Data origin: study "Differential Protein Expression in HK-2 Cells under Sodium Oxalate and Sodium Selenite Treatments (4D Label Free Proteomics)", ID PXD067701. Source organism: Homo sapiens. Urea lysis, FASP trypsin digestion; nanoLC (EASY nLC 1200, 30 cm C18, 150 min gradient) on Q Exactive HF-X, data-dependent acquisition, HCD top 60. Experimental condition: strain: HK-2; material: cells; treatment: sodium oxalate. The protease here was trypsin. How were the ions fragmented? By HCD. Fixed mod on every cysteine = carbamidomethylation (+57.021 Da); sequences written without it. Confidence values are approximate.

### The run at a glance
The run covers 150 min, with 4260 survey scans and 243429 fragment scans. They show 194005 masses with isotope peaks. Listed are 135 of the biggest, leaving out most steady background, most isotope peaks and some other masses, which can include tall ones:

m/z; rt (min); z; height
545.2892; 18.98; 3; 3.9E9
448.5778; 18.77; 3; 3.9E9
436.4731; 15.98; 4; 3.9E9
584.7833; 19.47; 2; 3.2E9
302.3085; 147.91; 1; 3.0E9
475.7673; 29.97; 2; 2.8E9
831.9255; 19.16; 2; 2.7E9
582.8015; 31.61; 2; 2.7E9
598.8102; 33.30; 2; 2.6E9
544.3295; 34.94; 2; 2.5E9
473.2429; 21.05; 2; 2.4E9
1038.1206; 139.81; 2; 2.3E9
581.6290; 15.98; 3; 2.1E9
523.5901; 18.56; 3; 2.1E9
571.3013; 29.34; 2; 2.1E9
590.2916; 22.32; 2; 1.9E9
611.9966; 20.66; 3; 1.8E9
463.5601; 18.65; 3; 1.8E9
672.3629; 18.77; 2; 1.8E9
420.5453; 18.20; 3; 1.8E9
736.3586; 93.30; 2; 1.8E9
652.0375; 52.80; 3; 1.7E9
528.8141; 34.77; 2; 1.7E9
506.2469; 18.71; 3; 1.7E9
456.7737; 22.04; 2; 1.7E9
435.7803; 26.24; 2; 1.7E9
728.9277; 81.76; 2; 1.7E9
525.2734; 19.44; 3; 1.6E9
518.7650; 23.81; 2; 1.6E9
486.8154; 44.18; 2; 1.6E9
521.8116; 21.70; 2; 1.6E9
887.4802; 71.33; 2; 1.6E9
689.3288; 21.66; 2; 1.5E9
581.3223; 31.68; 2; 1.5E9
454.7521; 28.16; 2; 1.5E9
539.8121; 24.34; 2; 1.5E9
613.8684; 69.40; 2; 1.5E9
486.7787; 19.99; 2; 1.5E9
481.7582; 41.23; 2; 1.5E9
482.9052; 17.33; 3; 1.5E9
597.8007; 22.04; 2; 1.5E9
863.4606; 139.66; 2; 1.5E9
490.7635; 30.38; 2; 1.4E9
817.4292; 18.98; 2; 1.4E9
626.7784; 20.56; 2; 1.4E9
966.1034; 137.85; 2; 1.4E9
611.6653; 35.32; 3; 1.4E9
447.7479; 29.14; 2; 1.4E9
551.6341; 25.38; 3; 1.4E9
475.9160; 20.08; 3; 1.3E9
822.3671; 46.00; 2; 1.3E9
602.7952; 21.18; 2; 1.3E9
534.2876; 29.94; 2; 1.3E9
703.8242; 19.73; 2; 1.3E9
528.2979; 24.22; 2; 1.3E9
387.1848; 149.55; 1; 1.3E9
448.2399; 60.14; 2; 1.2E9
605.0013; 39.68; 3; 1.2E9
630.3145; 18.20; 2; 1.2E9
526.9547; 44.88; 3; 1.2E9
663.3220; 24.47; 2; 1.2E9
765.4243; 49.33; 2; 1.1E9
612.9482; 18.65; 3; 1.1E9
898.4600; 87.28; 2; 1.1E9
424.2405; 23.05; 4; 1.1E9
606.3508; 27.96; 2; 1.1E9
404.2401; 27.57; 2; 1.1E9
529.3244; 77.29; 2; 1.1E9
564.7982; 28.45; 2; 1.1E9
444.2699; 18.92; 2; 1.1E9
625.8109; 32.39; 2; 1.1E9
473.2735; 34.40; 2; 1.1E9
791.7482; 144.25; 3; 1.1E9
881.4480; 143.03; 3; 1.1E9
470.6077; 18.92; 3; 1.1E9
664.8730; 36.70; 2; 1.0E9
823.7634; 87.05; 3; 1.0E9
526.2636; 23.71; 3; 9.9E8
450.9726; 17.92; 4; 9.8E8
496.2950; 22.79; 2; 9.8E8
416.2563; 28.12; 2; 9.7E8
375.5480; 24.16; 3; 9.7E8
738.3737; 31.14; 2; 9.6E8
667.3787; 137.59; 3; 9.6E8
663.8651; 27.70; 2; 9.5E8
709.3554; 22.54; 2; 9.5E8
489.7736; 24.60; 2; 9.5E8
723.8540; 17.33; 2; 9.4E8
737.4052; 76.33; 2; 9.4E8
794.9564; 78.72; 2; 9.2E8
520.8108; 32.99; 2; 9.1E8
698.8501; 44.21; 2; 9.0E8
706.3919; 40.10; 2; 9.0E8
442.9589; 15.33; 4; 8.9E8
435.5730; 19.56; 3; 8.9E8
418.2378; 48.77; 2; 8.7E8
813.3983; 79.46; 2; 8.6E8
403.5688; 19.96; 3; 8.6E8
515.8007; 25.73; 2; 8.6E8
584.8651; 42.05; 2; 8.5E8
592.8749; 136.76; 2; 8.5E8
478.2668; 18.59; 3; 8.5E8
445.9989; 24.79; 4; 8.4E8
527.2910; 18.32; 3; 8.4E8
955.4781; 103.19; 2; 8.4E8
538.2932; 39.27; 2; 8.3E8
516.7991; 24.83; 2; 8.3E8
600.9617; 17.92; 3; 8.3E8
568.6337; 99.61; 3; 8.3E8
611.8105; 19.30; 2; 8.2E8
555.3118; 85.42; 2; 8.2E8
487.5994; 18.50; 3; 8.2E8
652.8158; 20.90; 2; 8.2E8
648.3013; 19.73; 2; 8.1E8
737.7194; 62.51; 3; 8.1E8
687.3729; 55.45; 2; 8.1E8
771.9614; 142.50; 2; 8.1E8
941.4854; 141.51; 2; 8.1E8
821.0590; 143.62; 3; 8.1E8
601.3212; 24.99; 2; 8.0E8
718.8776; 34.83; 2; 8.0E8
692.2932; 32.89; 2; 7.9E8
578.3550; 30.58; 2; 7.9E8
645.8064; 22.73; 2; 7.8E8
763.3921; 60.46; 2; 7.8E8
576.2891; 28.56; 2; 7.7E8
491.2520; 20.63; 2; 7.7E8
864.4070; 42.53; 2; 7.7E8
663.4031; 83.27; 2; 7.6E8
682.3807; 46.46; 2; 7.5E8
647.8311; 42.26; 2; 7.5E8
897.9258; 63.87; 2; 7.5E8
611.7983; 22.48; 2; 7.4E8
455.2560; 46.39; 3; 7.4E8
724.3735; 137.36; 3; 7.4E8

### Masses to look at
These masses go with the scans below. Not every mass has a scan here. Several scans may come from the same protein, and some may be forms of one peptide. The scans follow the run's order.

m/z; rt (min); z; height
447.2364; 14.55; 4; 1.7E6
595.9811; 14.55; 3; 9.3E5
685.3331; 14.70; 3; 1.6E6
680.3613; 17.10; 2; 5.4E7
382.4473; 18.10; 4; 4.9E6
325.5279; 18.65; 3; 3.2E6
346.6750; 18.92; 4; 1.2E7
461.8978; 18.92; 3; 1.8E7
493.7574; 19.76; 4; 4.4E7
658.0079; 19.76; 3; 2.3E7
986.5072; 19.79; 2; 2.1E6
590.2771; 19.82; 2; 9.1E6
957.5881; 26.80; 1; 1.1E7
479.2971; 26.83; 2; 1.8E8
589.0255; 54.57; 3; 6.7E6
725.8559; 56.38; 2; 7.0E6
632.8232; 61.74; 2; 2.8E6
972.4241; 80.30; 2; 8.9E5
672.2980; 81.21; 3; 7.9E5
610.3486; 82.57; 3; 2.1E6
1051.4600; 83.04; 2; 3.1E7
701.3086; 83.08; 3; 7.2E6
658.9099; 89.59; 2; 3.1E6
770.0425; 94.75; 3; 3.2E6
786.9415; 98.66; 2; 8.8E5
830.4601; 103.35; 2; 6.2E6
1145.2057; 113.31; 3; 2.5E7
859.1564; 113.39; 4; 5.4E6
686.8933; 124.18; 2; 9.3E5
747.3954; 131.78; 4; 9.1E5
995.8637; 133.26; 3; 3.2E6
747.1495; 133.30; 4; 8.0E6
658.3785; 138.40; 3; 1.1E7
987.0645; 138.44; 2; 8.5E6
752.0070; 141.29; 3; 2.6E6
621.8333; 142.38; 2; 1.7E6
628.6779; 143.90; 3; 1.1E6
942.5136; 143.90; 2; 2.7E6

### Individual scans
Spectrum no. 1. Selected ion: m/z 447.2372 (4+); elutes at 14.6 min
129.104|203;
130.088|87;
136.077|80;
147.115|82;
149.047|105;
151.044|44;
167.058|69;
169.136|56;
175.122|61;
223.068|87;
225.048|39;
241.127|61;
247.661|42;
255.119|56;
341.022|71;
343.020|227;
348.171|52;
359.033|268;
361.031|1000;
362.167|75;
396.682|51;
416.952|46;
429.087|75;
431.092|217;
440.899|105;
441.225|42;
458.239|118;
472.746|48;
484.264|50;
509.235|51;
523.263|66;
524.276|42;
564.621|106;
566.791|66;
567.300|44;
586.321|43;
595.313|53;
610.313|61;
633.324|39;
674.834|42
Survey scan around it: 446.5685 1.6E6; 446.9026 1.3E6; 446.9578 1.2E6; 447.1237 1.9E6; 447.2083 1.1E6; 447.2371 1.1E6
Fragment ions:
y1: 175.122
y4: 458.239
y5: 586.321
y8(2+): 472.746
y9(2+): 523.263
y10(2+): 566.791
y11(2+): 610.313
y12(2+): 674.834
Putative peptide: LPVQESSTDDKKPGER
Certainty: good, 85%
Source protein: Signal peptidase complex subunit 1 (SPCS1, Q9Y6A9)

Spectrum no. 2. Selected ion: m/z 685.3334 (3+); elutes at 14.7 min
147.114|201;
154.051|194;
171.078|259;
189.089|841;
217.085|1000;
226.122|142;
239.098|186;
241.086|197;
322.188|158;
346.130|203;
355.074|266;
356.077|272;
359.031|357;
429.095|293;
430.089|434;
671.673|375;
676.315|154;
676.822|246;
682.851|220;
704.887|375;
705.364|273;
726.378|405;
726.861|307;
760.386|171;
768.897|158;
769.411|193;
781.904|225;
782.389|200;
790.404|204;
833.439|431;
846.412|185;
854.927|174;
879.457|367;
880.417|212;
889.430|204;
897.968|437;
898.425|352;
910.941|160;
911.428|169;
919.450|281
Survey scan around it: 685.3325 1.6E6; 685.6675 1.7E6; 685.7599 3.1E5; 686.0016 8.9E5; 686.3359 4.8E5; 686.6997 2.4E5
Fragment ions:
y1: 147.114
y7: 833.439
y12(2+): 682.851
y13(2+): 726.378
y14(2+): 790.404
y15(2+): 854.927
y16(2+): 919.450
b2: 217.085
b3: 346.130
y14-17(2+): 781.904
y15-17(2+): 846.412
y16-17(2+): 910.941
a2: 189.089
Putative peptide: SEEEQSSSSVK(carb)KDETNVK
Certainty: speculative, 35%
Source protein: Heterogeneous nuclear ribonucleoproteins C1/C2 (HNRNPC, P07910), if the peptide is right

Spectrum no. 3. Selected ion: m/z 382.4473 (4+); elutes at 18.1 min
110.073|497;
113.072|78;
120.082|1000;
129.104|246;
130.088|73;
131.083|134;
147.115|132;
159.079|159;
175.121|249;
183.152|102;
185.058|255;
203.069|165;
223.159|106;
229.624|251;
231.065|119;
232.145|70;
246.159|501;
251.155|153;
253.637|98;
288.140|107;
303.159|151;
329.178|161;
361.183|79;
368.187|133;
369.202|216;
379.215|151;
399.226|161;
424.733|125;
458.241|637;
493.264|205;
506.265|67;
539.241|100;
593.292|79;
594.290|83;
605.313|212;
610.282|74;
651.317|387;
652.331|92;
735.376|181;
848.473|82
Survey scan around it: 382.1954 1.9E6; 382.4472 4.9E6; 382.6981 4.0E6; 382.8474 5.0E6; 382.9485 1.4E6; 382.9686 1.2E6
Fragment ions:
y1: 175.121
y3: 369.202
y4: 506.265
y4(2+): 253.637
y5: 593.292
y7: 735.376
y7(2+): 368.187
y8(2+): 424.733
y9(2+): 493.264
y9(3+): 329.178
y11(3+): 399.226
b2: 231.065
a2: 203.069
H immonium: 110.073
Putative peptide: DDTPLHLAASHGHR
Certainty: firm, 99%
Source protein: Scaffold protein ILK (ILK, Q13418)

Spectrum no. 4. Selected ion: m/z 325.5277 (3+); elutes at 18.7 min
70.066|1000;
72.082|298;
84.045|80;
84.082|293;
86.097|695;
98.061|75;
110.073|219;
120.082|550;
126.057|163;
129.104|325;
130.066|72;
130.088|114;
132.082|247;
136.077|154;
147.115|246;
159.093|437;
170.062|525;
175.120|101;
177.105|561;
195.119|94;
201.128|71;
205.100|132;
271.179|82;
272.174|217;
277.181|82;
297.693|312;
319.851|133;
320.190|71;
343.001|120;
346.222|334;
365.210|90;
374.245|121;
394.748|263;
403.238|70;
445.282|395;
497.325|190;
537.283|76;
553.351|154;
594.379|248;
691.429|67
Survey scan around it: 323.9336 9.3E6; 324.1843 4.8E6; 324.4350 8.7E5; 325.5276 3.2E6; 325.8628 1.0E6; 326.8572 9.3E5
Fragment ions:
y1: 175.120
y2: 272.174
y4: 497.325
y5: 594.379
y5(2+): 297.693
y6: 691.429
y6(2+): 346.222
y7(2+): 394.748
parent-17(3+): 319.851
P immonium: 70.066
K-17 immonium: 84.082
W immonium: 159.093
Putative peptide: WPPPPKPR
Certainty: firm, 99%
Source protein: Sentrin-specific protease 3 (SENP3, Q9H4L4)

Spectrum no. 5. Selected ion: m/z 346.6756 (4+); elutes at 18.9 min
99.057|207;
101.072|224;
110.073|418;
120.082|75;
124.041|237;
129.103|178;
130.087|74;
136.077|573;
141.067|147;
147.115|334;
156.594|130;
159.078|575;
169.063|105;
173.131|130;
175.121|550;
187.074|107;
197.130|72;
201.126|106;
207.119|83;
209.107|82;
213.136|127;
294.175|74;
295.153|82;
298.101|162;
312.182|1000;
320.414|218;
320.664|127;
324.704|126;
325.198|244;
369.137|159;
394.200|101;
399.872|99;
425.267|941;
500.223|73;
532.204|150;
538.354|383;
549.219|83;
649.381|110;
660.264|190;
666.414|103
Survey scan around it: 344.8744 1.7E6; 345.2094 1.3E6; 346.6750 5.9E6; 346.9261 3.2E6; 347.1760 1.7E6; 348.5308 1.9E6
Fragment ions:
y1: 175.121
y2: 312.182
y2(2+): 156.594
y3: 425.267
y3(2+): 213.136
y4: 538.354
y5: 666.414
y9(3+): 399.872
b2: 187.074
y2-17: 295.153
y5-17: 649.381
y5-17(2+): 325.198
b2-18: 169.063
a2: 159.078
HA internal: 209.107
CH internal: 298.101
ACH internal: 369.137
CHAY internal: 532.204
Q immonium: 101.072
H immonium: 110.073
Y immonium: 136.077
Putative peptide: DACHAYQIIHR
Certainty: firm, 99%
Source protein: Legumain (LGMN, Q99538)

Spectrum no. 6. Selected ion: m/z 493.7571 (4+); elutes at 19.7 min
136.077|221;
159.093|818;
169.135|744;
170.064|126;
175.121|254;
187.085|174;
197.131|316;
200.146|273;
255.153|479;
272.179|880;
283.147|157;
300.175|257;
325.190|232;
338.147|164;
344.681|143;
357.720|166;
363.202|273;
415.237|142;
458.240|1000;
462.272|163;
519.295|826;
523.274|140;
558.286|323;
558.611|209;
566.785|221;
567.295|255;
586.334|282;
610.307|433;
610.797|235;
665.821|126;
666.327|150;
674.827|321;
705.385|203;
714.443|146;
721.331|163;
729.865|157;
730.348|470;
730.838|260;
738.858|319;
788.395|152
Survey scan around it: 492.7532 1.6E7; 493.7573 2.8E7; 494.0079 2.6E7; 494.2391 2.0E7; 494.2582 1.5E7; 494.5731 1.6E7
Relative to scan 1, this peptide measures about 186.08 Da heavier. The peaks in common include that scan's y1, y4, y5, y9(2+), y10(2+), y11(2+) and y12(2+).
Fragment ions:
y1: 175.121
y4: 458.240
y5: 586.334
y6: 714.443
y6(2+): 357.720
y7(2+): 415.237
y9(2+): 523.274
y10(2+): 566.785
y11(2+): 610.307
y12(2+): 674.827
y13(2+): 738.858
y14(2+): 788.395
y15(3+): 558.286
b2: 300.175
y12-18(2+): 665.821
y13-17(2+): 730.348
a2: 272.179
PV-28 internal: 169.135
PV internal: 197.131
PVQ internal: 325.190
W immonium: 159.093
y12-18(2+) iso1: 666.327
Putative peptide: WLPVQESSTDDKKPGER
Certainty: firm, 99%
Source protein: Signal peptidase complex subunit 1 (SPCS1, Q9Y6A9)

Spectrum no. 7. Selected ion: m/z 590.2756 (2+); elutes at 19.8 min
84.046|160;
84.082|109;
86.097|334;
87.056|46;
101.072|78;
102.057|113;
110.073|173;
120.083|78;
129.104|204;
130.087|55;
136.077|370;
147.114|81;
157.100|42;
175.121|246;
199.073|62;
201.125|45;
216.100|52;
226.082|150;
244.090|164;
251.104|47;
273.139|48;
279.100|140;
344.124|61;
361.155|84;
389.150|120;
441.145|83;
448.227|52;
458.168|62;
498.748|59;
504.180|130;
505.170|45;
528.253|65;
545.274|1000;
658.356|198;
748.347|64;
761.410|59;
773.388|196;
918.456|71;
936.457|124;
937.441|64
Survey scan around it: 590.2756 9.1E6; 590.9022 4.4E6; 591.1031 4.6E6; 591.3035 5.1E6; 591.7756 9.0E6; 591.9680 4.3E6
Fragment ions:
y1: 175.121
y4: 448.227
y5: 545.274
y5(2+): 273.139
y6: 658.356
y7: 773.388
y8: 936.457
b2: 244.090
y5-17: 528.253
y8-18: 918.456
b2-18: 226.082
b3-18: 389.150
b4-18: 504.180
b4-17: 505.170
a1: 102.057
a2: 216.100
YD-28 internal: 251.104
YD internal: 279.100
E-18 immonium: 84.046
L/I immonium: 86.097
N immonium: 87.056
Y immonium: 136.077
Putative peptide: ENYDIPSADR
Certainty: firm, 99%
Source protein: Ubiquitin-like modifier-activating enzyme 1 (UBA1, P22314)

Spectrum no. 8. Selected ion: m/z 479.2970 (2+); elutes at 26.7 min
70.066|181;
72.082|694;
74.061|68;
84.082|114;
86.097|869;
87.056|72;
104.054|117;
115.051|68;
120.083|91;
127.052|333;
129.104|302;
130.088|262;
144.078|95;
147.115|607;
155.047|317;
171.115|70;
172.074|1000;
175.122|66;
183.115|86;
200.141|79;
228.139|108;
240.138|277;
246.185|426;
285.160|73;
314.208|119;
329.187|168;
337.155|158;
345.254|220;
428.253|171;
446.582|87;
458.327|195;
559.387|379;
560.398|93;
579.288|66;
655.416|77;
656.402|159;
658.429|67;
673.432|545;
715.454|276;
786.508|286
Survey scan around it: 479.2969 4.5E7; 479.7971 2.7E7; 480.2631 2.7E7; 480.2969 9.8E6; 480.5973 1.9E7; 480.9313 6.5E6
Fragment ions:
y1: 147.115
y2: 246.185
y3: 345.254
y5: 559.387
y6: 673.432
b2: 172.074
b3: 285.160
y1-18: 129.104
y1-17: 130.088
y6-18: 655.416
y6-17: 656.402
b2-17: 155.047
a2: 144.078
NL-28 internal: 200.141
NL internal: 228.139
LNT internal: 329.187
NTLV internal: 428.253
V immonium: 72.082
T immonium: 74.061
K-17 immonium: 84.082
L/I immonium: 86.097
N immonium: 87.056
Putative peptide: GNLNTLVVK
Certainty: firm, 99%
Source protein: Heterogeneous nuclear ribonucleoproteins C1/C2 (HNRNPC, P07910) (or a close relative)

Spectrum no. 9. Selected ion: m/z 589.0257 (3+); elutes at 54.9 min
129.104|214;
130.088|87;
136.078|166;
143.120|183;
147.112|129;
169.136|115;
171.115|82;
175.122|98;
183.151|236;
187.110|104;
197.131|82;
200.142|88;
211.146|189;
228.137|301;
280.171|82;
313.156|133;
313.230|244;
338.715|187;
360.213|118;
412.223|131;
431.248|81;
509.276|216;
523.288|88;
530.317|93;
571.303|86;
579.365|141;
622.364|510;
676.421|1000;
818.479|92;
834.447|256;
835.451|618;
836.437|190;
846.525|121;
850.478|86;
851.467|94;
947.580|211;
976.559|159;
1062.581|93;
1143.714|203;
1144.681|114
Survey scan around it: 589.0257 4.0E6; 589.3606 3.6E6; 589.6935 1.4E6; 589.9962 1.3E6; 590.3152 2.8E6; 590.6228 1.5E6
Fragment ions:
y1: 147.112
y5: 579.365
y6: 676.421
y6(2+): 338.715
y8: 846.525
y9: 947.580
y11: 1143.714
b2: 211.146
b6: 523.288
b7: 622.364
b9: 818.479
b11: 976.559
y1-18: 129.104
y1-17: 130.088
a2: 183.151
AV-28 internal: 143.120
VP-28 internal: 169.136
AV internal: 171.115
VP internal: 197.131
GAV internal: 228.137
PSGA internal: 313.156
PSGAV internal: 412.223
PPHV internal: 431.248
PPSGAV internal: 509.276
PPHVV internal: 530.317
Putative peptide: LPPSGAVPVTGIPPHVVK
Certainty: firm, 99%
Source protein: Ras GTPase-activating protein-binding protein 1 (G3BP1, Q13283)

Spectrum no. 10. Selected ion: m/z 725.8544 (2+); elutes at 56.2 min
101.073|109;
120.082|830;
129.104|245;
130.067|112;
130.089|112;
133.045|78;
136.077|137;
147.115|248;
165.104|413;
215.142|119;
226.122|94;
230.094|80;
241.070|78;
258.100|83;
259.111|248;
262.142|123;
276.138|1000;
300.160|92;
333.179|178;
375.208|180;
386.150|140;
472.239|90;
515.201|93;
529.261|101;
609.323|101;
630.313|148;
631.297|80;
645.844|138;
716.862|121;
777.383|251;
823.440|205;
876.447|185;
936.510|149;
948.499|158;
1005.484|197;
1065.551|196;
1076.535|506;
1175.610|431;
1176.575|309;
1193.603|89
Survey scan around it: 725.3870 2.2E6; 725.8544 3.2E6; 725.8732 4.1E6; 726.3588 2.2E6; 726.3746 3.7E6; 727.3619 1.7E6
Fragment ions:
y1: 147.115
y2: 262.142
y3: 333.179
y5: 609.323
y7: 823.440
y8: 936.510
y9: 1065.551
y10: 1193.603
y11(2+): 645.844
b3: 386.150
b4: 515.201
y1-18: 129.104
y1-17: 130.089
y10-18: 1175.610
y10-17: 1176.575
a1: 133.045
a2: 230.094
IAD internal: 300.160
Q immonium: 101.073
Y immonium: 136.077
Putative peptide: CPQEIVDYIADK
Certainty: good, 90%
Source protein: Acyl carrier protein, mitochondrial (NDUFAB1, O14561)

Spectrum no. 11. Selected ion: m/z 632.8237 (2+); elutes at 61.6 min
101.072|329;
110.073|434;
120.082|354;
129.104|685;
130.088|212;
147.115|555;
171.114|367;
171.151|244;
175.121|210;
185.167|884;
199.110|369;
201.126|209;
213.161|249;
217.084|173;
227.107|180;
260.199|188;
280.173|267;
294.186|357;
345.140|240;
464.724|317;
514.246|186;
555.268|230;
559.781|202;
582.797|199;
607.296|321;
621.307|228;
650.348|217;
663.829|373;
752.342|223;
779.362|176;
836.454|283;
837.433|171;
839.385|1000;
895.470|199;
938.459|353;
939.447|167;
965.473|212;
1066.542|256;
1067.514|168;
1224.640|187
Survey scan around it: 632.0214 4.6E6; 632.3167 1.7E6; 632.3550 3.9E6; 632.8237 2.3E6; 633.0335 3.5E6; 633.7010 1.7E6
Fragment ions:
y1: 147.115
y2: 294.186
y5: 650.348
y6: 836.454
y7: 965.473
y8: 1066.542
b2: 199.110
y1-18: 129.104
y1-17: 130.088
b7-17: 839.385
a2: 171.114
Q immonium: 101.072
F immonium: 120.082
Putative peptide: TPTEWIQDFK
Certainty: firm, 99%
Source protein: Acyl-coenzyme A thioesterase THEM4 (THEM4, Q5T1C6)

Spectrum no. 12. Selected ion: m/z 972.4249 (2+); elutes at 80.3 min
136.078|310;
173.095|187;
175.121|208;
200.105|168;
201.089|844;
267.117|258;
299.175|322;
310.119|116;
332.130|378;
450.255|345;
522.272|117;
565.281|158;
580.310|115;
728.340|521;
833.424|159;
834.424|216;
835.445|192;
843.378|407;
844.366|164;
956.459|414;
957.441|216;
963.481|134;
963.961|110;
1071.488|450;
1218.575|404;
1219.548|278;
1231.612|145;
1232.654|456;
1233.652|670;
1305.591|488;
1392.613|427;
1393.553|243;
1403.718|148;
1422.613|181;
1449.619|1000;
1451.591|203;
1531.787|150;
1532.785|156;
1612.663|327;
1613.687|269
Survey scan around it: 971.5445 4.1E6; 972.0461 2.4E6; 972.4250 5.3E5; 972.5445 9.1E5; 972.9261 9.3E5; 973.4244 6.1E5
Fragment ions:
y1: 175.121
y3: 450.255
y4: 565.281
y5: 728.340
y6: 843.378
y7: 956.459
y8: 1071.488
y9: 1218.575
y10: 1305.591
y11: 1392.613
y12: 1449.619
b2: 201.089
b3: 332.130
a2: 173.095
Y immonium: 136.078
Putative peptide: AEMYGSSFDLDYDFQR
Certainty: firm, 99%
Source protein: a variant or close relative of Heterogeneous nuclear ribonucleoproteins C1/C2 (HNRNPC, P07910)

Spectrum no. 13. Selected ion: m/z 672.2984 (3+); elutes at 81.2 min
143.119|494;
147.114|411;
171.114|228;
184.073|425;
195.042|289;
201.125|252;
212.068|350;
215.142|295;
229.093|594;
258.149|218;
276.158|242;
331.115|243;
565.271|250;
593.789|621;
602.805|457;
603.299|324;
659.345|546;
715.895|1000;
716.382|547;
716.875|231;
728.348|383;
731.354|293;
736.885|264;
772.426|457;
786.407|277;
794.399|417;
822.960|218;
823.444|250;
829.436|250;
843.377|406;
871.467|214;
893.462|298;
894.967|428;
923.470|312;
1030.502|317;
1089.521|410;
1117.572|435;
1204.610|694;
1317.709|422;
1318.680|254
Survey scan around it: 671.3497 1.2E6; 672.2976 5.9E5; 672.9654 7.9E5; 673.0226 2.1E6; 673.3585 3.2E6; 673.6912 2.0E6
Relative to scan 12, the neutral mass is about 71.04 Da heavier. Recurring here: scan 12's y4, y5 and y6.
Fragment ions:
y4: 565.271
y5: 728.348
y6: 843.377
Putative peptide: AAEMYGSSFDLDYDFQR
Certainty: tentative, 60%
Source protein: a variant or close relative of Heterogeneous nuclear ribonucleoproteins C1/C2 (HNRNPC, P07910), if the peptide is right

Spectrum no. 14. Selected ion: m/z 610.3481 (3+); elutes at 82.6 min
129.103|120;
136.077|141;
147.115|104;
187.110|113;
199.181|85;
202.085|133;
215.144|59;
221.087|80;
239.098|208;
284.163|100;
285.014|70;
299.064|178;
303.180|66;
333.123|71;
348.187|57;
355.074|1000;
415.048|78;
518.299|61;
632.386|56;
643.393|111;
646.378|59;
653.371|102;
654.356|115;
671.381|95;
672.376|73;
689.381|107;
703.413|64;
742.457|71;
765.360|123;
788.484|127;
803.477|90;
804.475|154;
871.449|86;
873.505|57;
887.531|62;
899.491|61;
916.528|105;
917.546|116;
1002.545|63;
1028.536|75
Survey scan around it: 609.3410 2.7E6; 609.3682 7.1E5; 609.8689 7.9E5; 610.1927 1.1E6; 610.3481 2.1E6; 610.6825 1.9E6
Fragment ions:
y1: 147.115
y5: 646.378
y7: 873.505
y8: 1002.545
y1-18: 129.103
Putative peptide: QK(carb)VDSLLENLEKIEK
Certainty: speculative, 20%
Alternatives: (carb)-QKVDSLLENLEKIEK (speculative, 5%)
The site of the modification is ambiguous.
Source protein: Heterogeneous nuclear ribonucleoproteins C1/C2 (HNRNPC, P07910) (or a close relative), if the peptide is right

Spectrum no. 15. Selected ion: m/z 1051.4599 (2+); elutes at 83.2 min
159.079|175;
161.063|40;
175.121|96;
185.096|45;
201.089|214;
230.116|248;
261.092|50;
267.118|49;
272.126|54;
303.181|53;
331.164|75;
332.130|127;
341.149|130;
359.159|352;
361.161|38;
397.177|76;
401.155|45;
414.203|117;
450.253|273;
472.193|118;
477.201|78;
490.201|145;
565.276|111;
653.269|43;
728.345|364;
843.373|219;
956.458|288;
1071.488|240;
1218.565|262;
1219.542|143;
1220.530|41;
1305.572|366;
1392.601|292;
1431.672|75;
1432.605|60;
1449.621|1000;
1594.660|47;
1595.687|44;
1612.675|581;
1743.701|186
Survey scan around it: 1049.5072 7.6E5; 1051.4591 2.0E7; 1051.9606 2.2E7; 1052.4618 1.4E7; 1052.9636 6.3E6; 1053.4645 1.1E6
Relative to scan 12, this peptide measures about 158.07 Da heavier. The peaks in common include that scan's y1, y3, y4, y5, y6, y7, y8 and y9. Shifted by that mass: that scan's b2 to 359.159 (b4 here), b3 to 490.201 (b5 here).
Fragment ions:
y1: 175.121
y2: 303.181
y3: 450.253
y4: 565.276
y5: 728.345
y6: 843.373
y7: 956.458
y8: 1071.488
y9: 1218.565
b2: 159.079
b3: 230.116
b4: 359.159
b5: 490.201
b6: 653.269
y12-17: 1432.605
y13-17: 1595.687
b4-18: 341.149
b5-18: 472.193
a4: 331.164
AE internal: 201.089
EM internal: 261.092
AAE internal: 272.126
AEM internal: 332.130
Putative peptide: SAAEMYGSSFDLDYDFQR
Certainty: firm, 99%
Source protein: a variant or close relative of Heterogeneous nuclear ribonucleoproteins C1/C2 (HNRNPC, P07910)

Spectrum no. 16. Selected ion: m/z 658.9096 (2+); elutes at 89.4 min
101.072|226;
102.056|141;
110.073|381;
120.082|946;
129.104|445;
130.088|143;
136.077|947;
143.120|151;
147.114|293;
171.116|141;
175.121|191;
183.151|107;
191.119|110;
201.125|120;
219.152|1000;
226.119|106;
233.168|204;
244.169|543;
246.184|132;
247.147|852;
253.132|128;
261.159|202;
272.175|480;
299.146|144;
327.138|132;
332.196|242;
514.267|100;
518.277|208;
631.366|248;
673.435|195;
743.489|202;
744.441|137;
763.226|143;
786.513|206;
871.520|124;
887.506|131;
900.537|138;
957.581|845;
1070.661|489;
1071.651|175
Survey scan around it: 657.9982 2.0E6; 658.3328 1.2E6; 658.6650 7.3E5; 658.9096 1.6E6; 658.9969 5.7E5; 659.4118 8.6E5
Compared with scan 8, the neutral mass is about 359.23 Da heavier. Recurring here: scan 8's y1, y2 and y6.
Fragment ions:
y1: 147.114
y2: 246.184
y6: 673.435
y7: 786.513
y9: 957.581
y10: 1070.661
b2: 247.147
y1-18: 129.104
y1-17: 130.088
b5-17: 514.267
a2: 219.152
IG-28 internal: 143.120
IG internal: 171.116
F immonium: 120.082
Putative peptide: VFIGNLNTLVVK
Certainty: firm, 99%
Source protein: Heterogeneous nuclear ribonucleoproteins C1/C2 (HNRNPC, P07910) (or a close relative)

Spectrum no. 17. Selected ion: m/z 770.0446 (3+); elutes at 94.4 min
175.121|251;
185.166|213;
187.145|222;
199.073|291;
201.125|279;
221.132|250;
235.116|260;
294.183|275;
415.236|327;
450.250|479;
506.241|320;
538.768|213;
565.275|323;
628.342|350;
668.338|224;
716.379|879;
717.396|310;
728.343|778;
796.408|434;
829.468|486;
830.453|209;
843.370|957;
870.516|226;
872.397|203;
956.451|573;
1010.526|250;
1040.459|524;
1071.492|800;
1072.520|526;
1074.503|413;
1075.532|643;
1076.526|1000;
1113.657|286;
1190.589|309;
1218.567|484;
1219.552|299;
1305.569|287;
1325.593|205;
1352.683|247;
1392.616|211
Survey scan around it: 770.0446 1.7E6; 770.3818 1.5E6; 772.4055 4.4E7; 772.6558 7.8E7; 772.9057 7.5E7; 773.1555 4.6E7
Fragment ions:
y1: 175.121
y3: 450.250
y4: 565.275
y5: 728.343
y6: 843.370
y7: 956.451
y8: 1071.492
y9: 1218.567
y10: 1305.569
y11: 1392.616
b5: 506.241
b7: 716.379
b8: 829.468
b8(2+): 415.236
LS internal: 201.125
Putative peptide: HPSPSPLLSSSFDLDYDFQR
Certainty: firm, 99%
Source protein: Heterogeneous nuclear ribonucleoproteins C1/C2 (HNRNPC, P07910)

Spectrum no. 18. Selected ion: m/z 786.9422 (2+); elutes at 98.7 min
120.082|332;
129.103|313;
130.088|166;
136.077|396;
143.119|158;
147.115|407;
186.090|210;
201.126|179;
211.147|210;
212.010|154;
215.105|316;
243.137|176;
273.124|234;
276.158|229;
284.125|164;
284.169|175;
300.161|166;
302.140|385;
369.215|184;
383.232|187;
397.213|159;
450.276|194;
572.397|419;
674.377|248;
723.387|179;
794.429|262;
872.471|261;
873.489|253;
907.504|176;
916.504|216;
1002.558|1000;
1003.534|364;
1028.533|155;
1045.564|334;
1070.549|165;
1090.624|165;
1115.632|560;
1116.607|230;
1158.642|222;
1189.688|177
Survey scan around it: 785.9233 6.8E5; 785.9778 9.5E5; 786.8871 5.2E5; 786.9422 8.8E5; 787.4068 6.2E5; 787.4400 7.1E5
Fragment ions:
y1: 147.115
y2: 276.158
y7: 916.504
y8: 1045.564
y9: 1158.642
b2: 215.105
b3: 302.140
y1-18: 129.103
y1-17: 130.088
y8-17: 1028.533
b3-18: 284.125
b4-18: 397.213
Putative peptide: VDSLLENLEK(carb)IEK
Certainty: good, 85%
Source protein: Heterogeneous nuclear ribonucleoproteins C1/C2 (HNRNPC, P07910) (or a close relative)

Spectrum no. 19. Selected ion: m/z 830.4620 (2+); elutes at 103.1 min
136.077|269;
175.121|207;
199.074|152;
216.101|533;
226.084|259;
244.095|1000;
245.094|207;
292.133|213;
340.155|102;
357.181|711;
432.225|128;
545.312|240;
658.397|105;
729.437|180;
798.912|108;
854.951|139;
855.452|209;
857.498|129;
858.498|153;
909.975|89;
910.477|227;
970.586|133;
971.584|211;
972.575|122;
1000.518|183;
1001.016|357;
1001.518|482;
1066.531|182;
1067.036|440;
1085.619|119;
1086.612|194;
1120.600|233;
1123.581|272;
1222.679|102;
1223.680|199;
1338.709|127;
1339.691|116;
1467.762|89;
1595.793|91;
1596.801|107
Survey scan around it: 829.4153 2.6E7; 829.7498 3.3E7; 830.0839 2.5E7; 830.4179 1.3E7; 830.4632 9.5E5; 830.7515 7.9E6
Fragment ions:
y11: 1120.600
Putative peptide: VGVGQVGMACAISILGK
Certainty: tentative, 60%
Source protein: L-lactate dehydrogenase B chain (LDHB, P07195), if the peptide is right

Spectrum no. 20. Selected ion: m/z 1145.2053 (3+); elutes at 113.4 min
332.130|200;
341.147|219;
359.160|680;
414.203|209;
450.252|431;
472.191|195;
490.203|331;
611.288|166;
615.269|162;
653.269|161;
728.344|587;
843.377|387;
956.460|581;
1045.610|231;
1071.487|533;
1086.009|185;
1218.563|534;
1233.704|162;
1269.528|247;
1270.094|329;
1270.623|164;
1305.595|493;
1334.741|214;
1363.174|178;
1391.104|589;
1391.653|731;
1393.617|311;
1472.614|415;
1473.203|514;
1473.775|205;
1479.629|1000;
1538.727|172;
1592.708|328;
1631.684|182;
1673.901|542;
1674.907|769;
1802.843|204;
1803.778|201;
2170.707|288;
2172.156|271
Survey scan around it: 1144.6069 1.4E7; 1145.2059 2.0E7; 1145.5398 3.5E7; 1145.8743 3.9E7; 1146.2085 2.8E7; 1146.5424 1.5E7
Against scan 17, this peptide measures about 1125.48 Da heavier. Shared peaks include scan 17's y3, y5, y6, y7, y8, y9 and y10.
Fragment ions:
y3: 450.252
y5: 728.344
y6: 843.377
y7: 956.460
y8: 1071.487
y9: 1218.563
y10: 1305.595
y12: 1479.629
y13: 1592.708
y19(2+): 1086.009
b4: 359.160
b5: 490.203
b6: 653.269
b4-18: 341.147
b5-18: 472.191
AEM internal: 332.130
Putative peptide: SAAEMYGSVTEHPSPSPLLSSSFDLDYDFQR
Certainty: good, 90%
Source protein: Heterogeneous nuclear ribonucleoproteins C1/C2 (HNRNPC, P07910)

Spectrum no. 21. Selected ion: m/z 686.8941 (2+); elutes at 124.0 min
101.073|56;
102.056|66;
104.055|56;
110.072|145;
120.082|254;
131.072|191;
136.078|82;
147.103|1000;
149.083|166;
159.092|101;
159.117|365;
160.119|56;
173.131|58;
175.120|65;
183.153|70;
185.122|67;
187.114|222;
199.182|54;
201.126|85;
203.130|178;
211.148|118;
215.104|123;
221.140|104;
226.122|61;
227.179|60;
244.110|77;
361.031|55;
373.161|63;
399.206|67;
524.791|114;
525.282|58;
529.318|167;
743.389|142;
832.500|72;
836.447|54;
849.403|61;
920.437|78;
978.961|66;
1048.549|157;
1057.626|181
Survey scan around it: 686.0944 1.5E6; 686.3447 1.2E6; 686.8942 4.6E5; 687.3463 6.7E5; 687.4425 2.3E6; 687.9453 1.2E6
Fragment ions:
y1: 175.120
y7: 832.500
y9: 1057.626
y9(2+): 529.318
b2: 215.104
Q immonium: 101.073
F immonium: 120.082
Putative peptide: DVTPQNFLAVLR
Certainty: fair, 65%
Source protein: Legumain (LGMN, Q99538), if the peptide is right

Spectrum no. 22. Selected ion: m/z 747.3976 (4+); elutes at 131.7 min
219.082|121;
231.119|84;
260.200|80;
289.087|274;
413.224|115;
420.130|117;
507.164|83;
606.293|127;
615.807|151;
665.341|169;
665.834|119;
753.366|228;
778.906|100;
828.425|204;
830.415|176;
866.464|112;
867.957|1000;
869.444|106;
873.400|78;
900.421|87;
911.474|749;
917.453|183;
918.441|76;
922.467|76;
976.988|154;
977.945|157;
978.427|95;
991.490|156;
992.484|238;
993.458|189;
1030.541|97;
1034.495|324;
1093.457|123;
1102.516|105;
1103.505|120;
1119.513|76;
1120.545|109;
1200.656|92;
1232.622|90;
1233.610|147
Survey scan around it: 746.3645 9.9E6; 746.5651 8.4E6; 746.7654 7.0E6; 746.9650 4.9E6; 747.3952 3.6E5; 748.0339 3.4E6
Fragment ions:
y7: 830.415
y8: 917.453
y9: 1030.541
y11: 1200.656
b12(2+): 615.807
b13(2+): 665.341
b15(2+): 778.906
b16(2+): 828.425
b18(2+): 922.467
y8-17: 900.421
Putative peptide: HVDAHATLNDGVVVQVMGLLSNNN(deam)QALR
Certainty: speculative, 35%
Alternatives: HVDAHATLNDGVVVQVMGLLSNN(deam)NQALR (speculative, 30%); HVDAHATLNDGVVVQVMGLLSN(deam)NNQALR (speculative, 15%); HVDAHATLNDGVVVQVMGLLSNNNQ(deam)ALR (speculative, 10%)
The site of the modification is ambiguous.
Source protein: Ras GTPase-activating protein-binding protein 1 (G3BP1, Q13283)

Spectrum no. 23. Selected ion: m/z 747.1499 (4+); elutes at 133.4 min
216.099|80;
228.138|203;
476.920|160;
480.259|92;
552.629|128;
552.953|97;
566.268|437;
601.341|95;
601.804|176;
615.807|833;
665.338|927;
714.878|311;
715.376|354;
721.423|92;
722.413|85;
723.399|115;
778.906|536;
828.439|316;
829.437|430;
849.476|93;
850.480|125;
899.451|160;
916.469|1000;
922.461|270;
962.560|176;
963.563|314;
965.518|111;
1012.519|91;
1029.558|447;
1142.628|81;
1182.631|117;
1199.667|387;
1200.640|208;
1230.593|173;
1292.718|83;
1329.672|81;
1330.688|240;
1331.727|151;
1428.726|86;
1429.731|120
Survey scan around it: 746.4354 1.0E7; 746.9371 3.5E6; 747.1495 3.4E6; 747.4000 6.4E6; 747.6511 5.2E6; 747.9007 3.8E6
Fragment ions:
y5: 601.341
y6: 715.376
y7: 829.437
y8: 916.469
y9: 1029.558
y10: 1142.628
y11: 1199.667
y12: 1330.688
b11(2+): 566.268
b12: 1230.593
b12(2+): 615.807
b13: 1329.672
b13(2+): 665.338
b14: 1428.726
b14(2+): 714.878
b14(3+): 476.920
b15(2+): 778.906
b16(2+): 828.439
b16(3+): 552.629
b18(2+): 922.461
y8-17: 899.451
y9-17: 1012.519
y11-17: 1182.631
LN internal: 228.138
b14 iso1: 1429.731
Putative peptide: HVDAHATLNDGVVVQVMGLLSNNNQALR
Certainty: good, 90%
Source protein: Ras GTPase-activating protein-binding protein 1 (G3BP1, Q13283)

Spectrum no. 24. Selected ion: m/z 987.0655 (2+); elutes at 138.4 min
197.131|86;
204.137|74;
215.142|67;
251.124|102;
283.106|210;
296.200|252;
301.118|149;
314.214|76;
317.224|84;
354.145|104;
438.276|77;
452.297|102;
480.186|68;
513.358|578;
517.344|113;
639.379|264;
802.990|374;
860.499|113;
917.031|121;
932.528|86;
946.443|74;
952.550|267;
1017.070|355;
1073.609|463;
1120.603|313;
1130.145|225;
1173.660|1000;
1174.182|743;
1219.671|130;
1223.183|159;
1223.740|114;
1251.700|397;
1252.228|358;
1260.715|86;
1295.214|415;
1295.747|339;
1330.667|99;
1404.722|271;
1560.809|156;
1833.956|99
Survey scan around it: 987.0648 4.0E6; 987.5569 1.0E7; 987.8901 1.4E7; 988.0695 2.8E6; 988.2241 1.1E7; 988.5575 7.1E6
Fragment ions:
y2: 204.137
y3: 317.224
y5: 517.344
y9: 932.528
y11: 1120.603
y12: 1219.671
y14: 1404.722
y16: 1560.809
b2: 215.142
b3: 314.214
y13-17: 1330.667
b2-18: 197.131
b3-18: 296.200
b5-18: 452.297
Putative peptide: ITVVGVGQVGMACAISILGK
Certainty: good, 90%
Source protein: L-lactate dehydrogenase B chain (LDHB, P07195)

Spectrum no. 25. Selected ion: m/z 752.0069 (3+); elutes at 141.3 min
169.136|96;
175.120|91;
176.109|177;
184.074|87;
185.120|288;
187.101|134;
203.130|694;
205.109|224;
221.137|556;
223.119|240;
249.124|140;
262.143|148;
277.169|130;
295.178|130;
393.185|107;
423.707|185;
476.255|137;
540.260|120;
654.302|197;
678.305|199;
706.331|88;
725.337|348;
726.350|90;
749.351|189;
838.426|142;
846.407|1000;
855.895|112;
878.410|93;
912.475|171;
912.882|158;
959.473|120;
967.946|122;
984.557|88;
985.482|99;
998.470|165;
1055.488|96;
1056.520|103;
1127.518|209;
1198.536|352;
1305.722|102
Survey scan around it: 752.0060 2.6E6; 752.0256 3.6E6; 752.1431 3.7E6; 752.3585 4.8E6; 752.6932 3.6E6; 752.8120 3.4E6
Fragment ions: none made
Putative peptide: unassigned

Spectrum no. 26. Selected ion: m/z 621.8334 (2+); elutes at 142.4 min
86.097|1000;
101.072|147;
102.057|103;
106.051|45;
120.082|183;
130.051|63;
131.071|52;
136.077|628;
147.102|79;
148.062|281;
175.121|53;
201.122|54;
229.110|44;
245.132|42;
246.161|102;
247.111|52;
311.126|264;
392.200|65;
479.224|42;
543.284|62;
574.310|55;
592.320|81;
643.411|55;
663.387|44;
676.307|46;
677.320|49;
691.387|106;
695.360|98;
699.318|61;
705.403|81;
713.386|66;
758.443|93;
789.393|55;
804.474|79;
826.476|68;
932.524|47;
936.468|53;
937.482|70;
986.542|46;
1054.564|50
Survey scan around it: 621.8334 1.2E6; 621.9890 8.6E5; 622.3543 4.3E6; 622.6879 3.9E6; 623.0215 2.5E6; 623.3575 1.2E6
Fragment ions:
y1: 148.062
y2: 311.126
b6: 691.387
b7: 804.474
b8: 932.524
y1-18: 130.051
PF internal: 245.132
PFF internal: 392.200
PFFSL internal: 592.320
PFFSLL internal: 705.403
L/I immonium: 86.097
Q immonium: 101.072
E immonium: 102.057
F immonium: 120.082
Y immonium: 136.077
Putative peptide: VPFFSLLQYE
Certainty: fair, 70%
Source protein: Adenine phosphoribosyltransferase (APRT, P07741), if the peptide is right

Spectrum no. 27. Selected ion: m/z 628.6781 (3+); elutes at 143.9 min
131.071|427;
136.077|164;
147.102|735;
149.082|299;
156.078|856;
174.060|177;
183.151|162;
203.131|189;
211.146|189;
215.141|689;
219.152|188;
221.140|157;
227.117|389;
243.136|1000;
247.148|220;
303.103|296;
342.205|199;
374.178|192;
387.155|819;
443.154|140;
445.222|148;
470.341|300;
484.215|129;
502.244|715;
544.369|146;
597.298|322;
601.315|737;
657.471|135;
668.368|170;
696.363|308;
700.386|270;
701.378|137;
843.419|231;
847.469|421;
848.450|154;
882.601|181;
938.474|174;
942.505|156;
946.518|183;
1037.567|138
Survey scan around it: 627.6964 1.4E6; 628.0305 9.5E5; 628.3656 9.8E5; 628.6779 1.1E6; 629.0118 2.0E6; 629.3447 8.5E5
Fragment ions:
y1: 156.078
y2: 227.117
y3: 374.178
y4: 445.222
y5: 502.244
y6: 601.315
y7: 700.386
y8: 847.469
y9: 946.518
b2: 243.136
b3: 342.205
b9: 938.474
b10: 1037.567
a2: 215.141
parent(2+): 942.505
PI-28 internal: 183.151
PI internal: 211.146
VF-28 internal: 219.152
VF internal: 247.148
PSSD internal: 387.155
PSSDPI internal: 597.298
Putative peptide: ELVPSSDPIVFVVGAFAH
Certainty: firm, 99%
Source protein: Ribosomal RNA small subunit methyltransferase NEP1 (EMG1, Q92979)

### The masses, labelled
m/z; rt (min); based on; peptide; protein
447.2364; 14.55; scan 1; LPVQESSTDDKKPGER; SPCS1
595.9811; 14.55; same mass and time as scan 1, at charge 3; LPVQESSTDDKKPGER; SPCS1
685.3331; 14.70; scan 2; SEEEQSSSSVK(carb)KDETNVK (only a guess); HNRNPC, if the peptide is right
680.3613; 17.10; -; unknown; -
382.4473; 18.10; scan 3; DDTPLHLAASHGHR; ILK
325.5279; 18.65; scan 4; WPPPPKPR; SENP3
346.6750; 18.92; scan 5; DACHAYQIIHR; LGMN
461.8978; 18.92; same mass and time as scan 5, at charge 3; DACHAYQIIHR; LGMN
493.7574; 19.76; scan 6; WLPVQESSTDDKKPGER; SPCS1
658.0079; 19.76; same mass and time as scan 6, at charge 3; WLPVQESSTDDKKPGER; SPCS1
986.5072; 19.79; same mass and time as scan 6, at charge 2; WLPVQESSTDDKKPGER; SPCS1
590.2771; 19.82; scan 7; ENYDIPSADR; UBA1
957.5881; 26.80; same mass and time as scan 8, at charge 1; GNLNTLVVK; HNRNPC (or a close relative)
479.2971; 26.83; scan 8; GNLNTLVVK; HNRNPC (or a close relative)
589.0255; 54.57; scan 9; LPPSGAVPVTGIPPHVVK; G3BP1
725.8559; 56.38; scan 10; CPQEIVDYIADK; NDUFAB1
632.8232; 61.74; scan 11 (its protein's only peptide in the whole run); TPTEWIQDFK; THEM4 (rests on one peptide)
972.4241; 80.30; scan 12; AEMYGSSFDLDYDFQR; a variant or close relative of HNRNPC
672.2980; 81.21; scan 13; AAEMYGSSFDLDYDFQR (uncertain); a variant or close relative of HNRNPC, if the peptide is right
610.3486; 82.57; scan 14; QK(carb)VDSLLENLEKIEK (only a guess); HNRNPC (or a close relative), if the peptide is right
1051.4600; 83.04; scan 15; SAAEMYGSSFDLDYDFQR; a variant or close relative of HNRNPC
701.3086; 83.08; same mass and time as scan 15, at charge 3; SAAEMYGSSFDLDYDFQR; a variant or close relative of HNRNPC
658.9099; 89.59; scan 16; VFIGNLNTLVVK; HNRNPC (or a close relative)
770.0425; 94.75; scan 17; HPSPSPLLSSSFDLDYDFQR; HNRNPC
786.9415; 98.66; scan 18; VDSLLENLEK(carb)IEK; HNRNPC (or a close relative)
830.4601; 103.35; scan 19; VGVGQVGMACAISILGK (uncertain); LDHB, if the peptide is right
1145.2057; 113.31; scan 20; SAAEMYGSVTEHPSPSPLLSSSFDLDYDFQR; HNRNPC
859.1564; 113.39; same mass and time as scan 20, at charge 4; SAAEMYGSVTEHPSPSPLLSSSFDLDYDFQR; HNRNPC
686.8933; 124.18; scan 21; DVTPQNFLAVLR (uncertain); LGMN, if the peptide is right
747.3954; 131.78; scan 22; HVDAHATLNDGVVVQVMGLLSNNN(deam)QALR (site uncertain); G3BP1
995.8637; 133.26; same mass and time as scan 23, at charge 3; HVDAHATLNDGVVVQVMGLLSNNNQALR; G3BP1
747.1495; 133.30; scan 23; HVDAHATLNDGVVVQVMGLLSNNNQALR; G3BP1
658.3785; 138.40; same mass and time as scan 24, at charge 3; ITVVGVGQVGMACAISILGK; LDHB
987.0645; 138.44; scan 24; ITVVGVGQVGMACAISILGK; LDHB
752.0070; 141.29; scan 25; unknown; -
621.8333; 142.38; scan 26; VPFFSLLQYE (uncertain); APRT, if the peptide is right
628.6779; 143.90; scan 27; ELVPSSDPIVFVVGAFAH; EMG1
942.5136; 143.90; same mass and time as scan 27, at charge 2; ELVPSSDPIVFVVGAFAH; EMG1

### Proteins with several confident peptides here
- Scans 1 and 6: 2 peptides of Signal peptidase complex subunit 1 (SPCS1, Q9Y6A9). These scans cover residues 144-160 of its 169 residues.
- Scans 8, 12, 15, 16, 17, 18 and 20: 7 peptides of Heterogeneous nuclear ribonucleoproteins C1/C2 (HNRNPC, P07910) or of its close relatives. Scans 2, 13 and 14 may belong here too.
- Scans 9, 22 and 23: 2 peptides of Ras GTPase-activating protein-binding protein 1 (G3BP1, Q13283). These scans cover residues 79-106 and 259-276 of its 466 residues.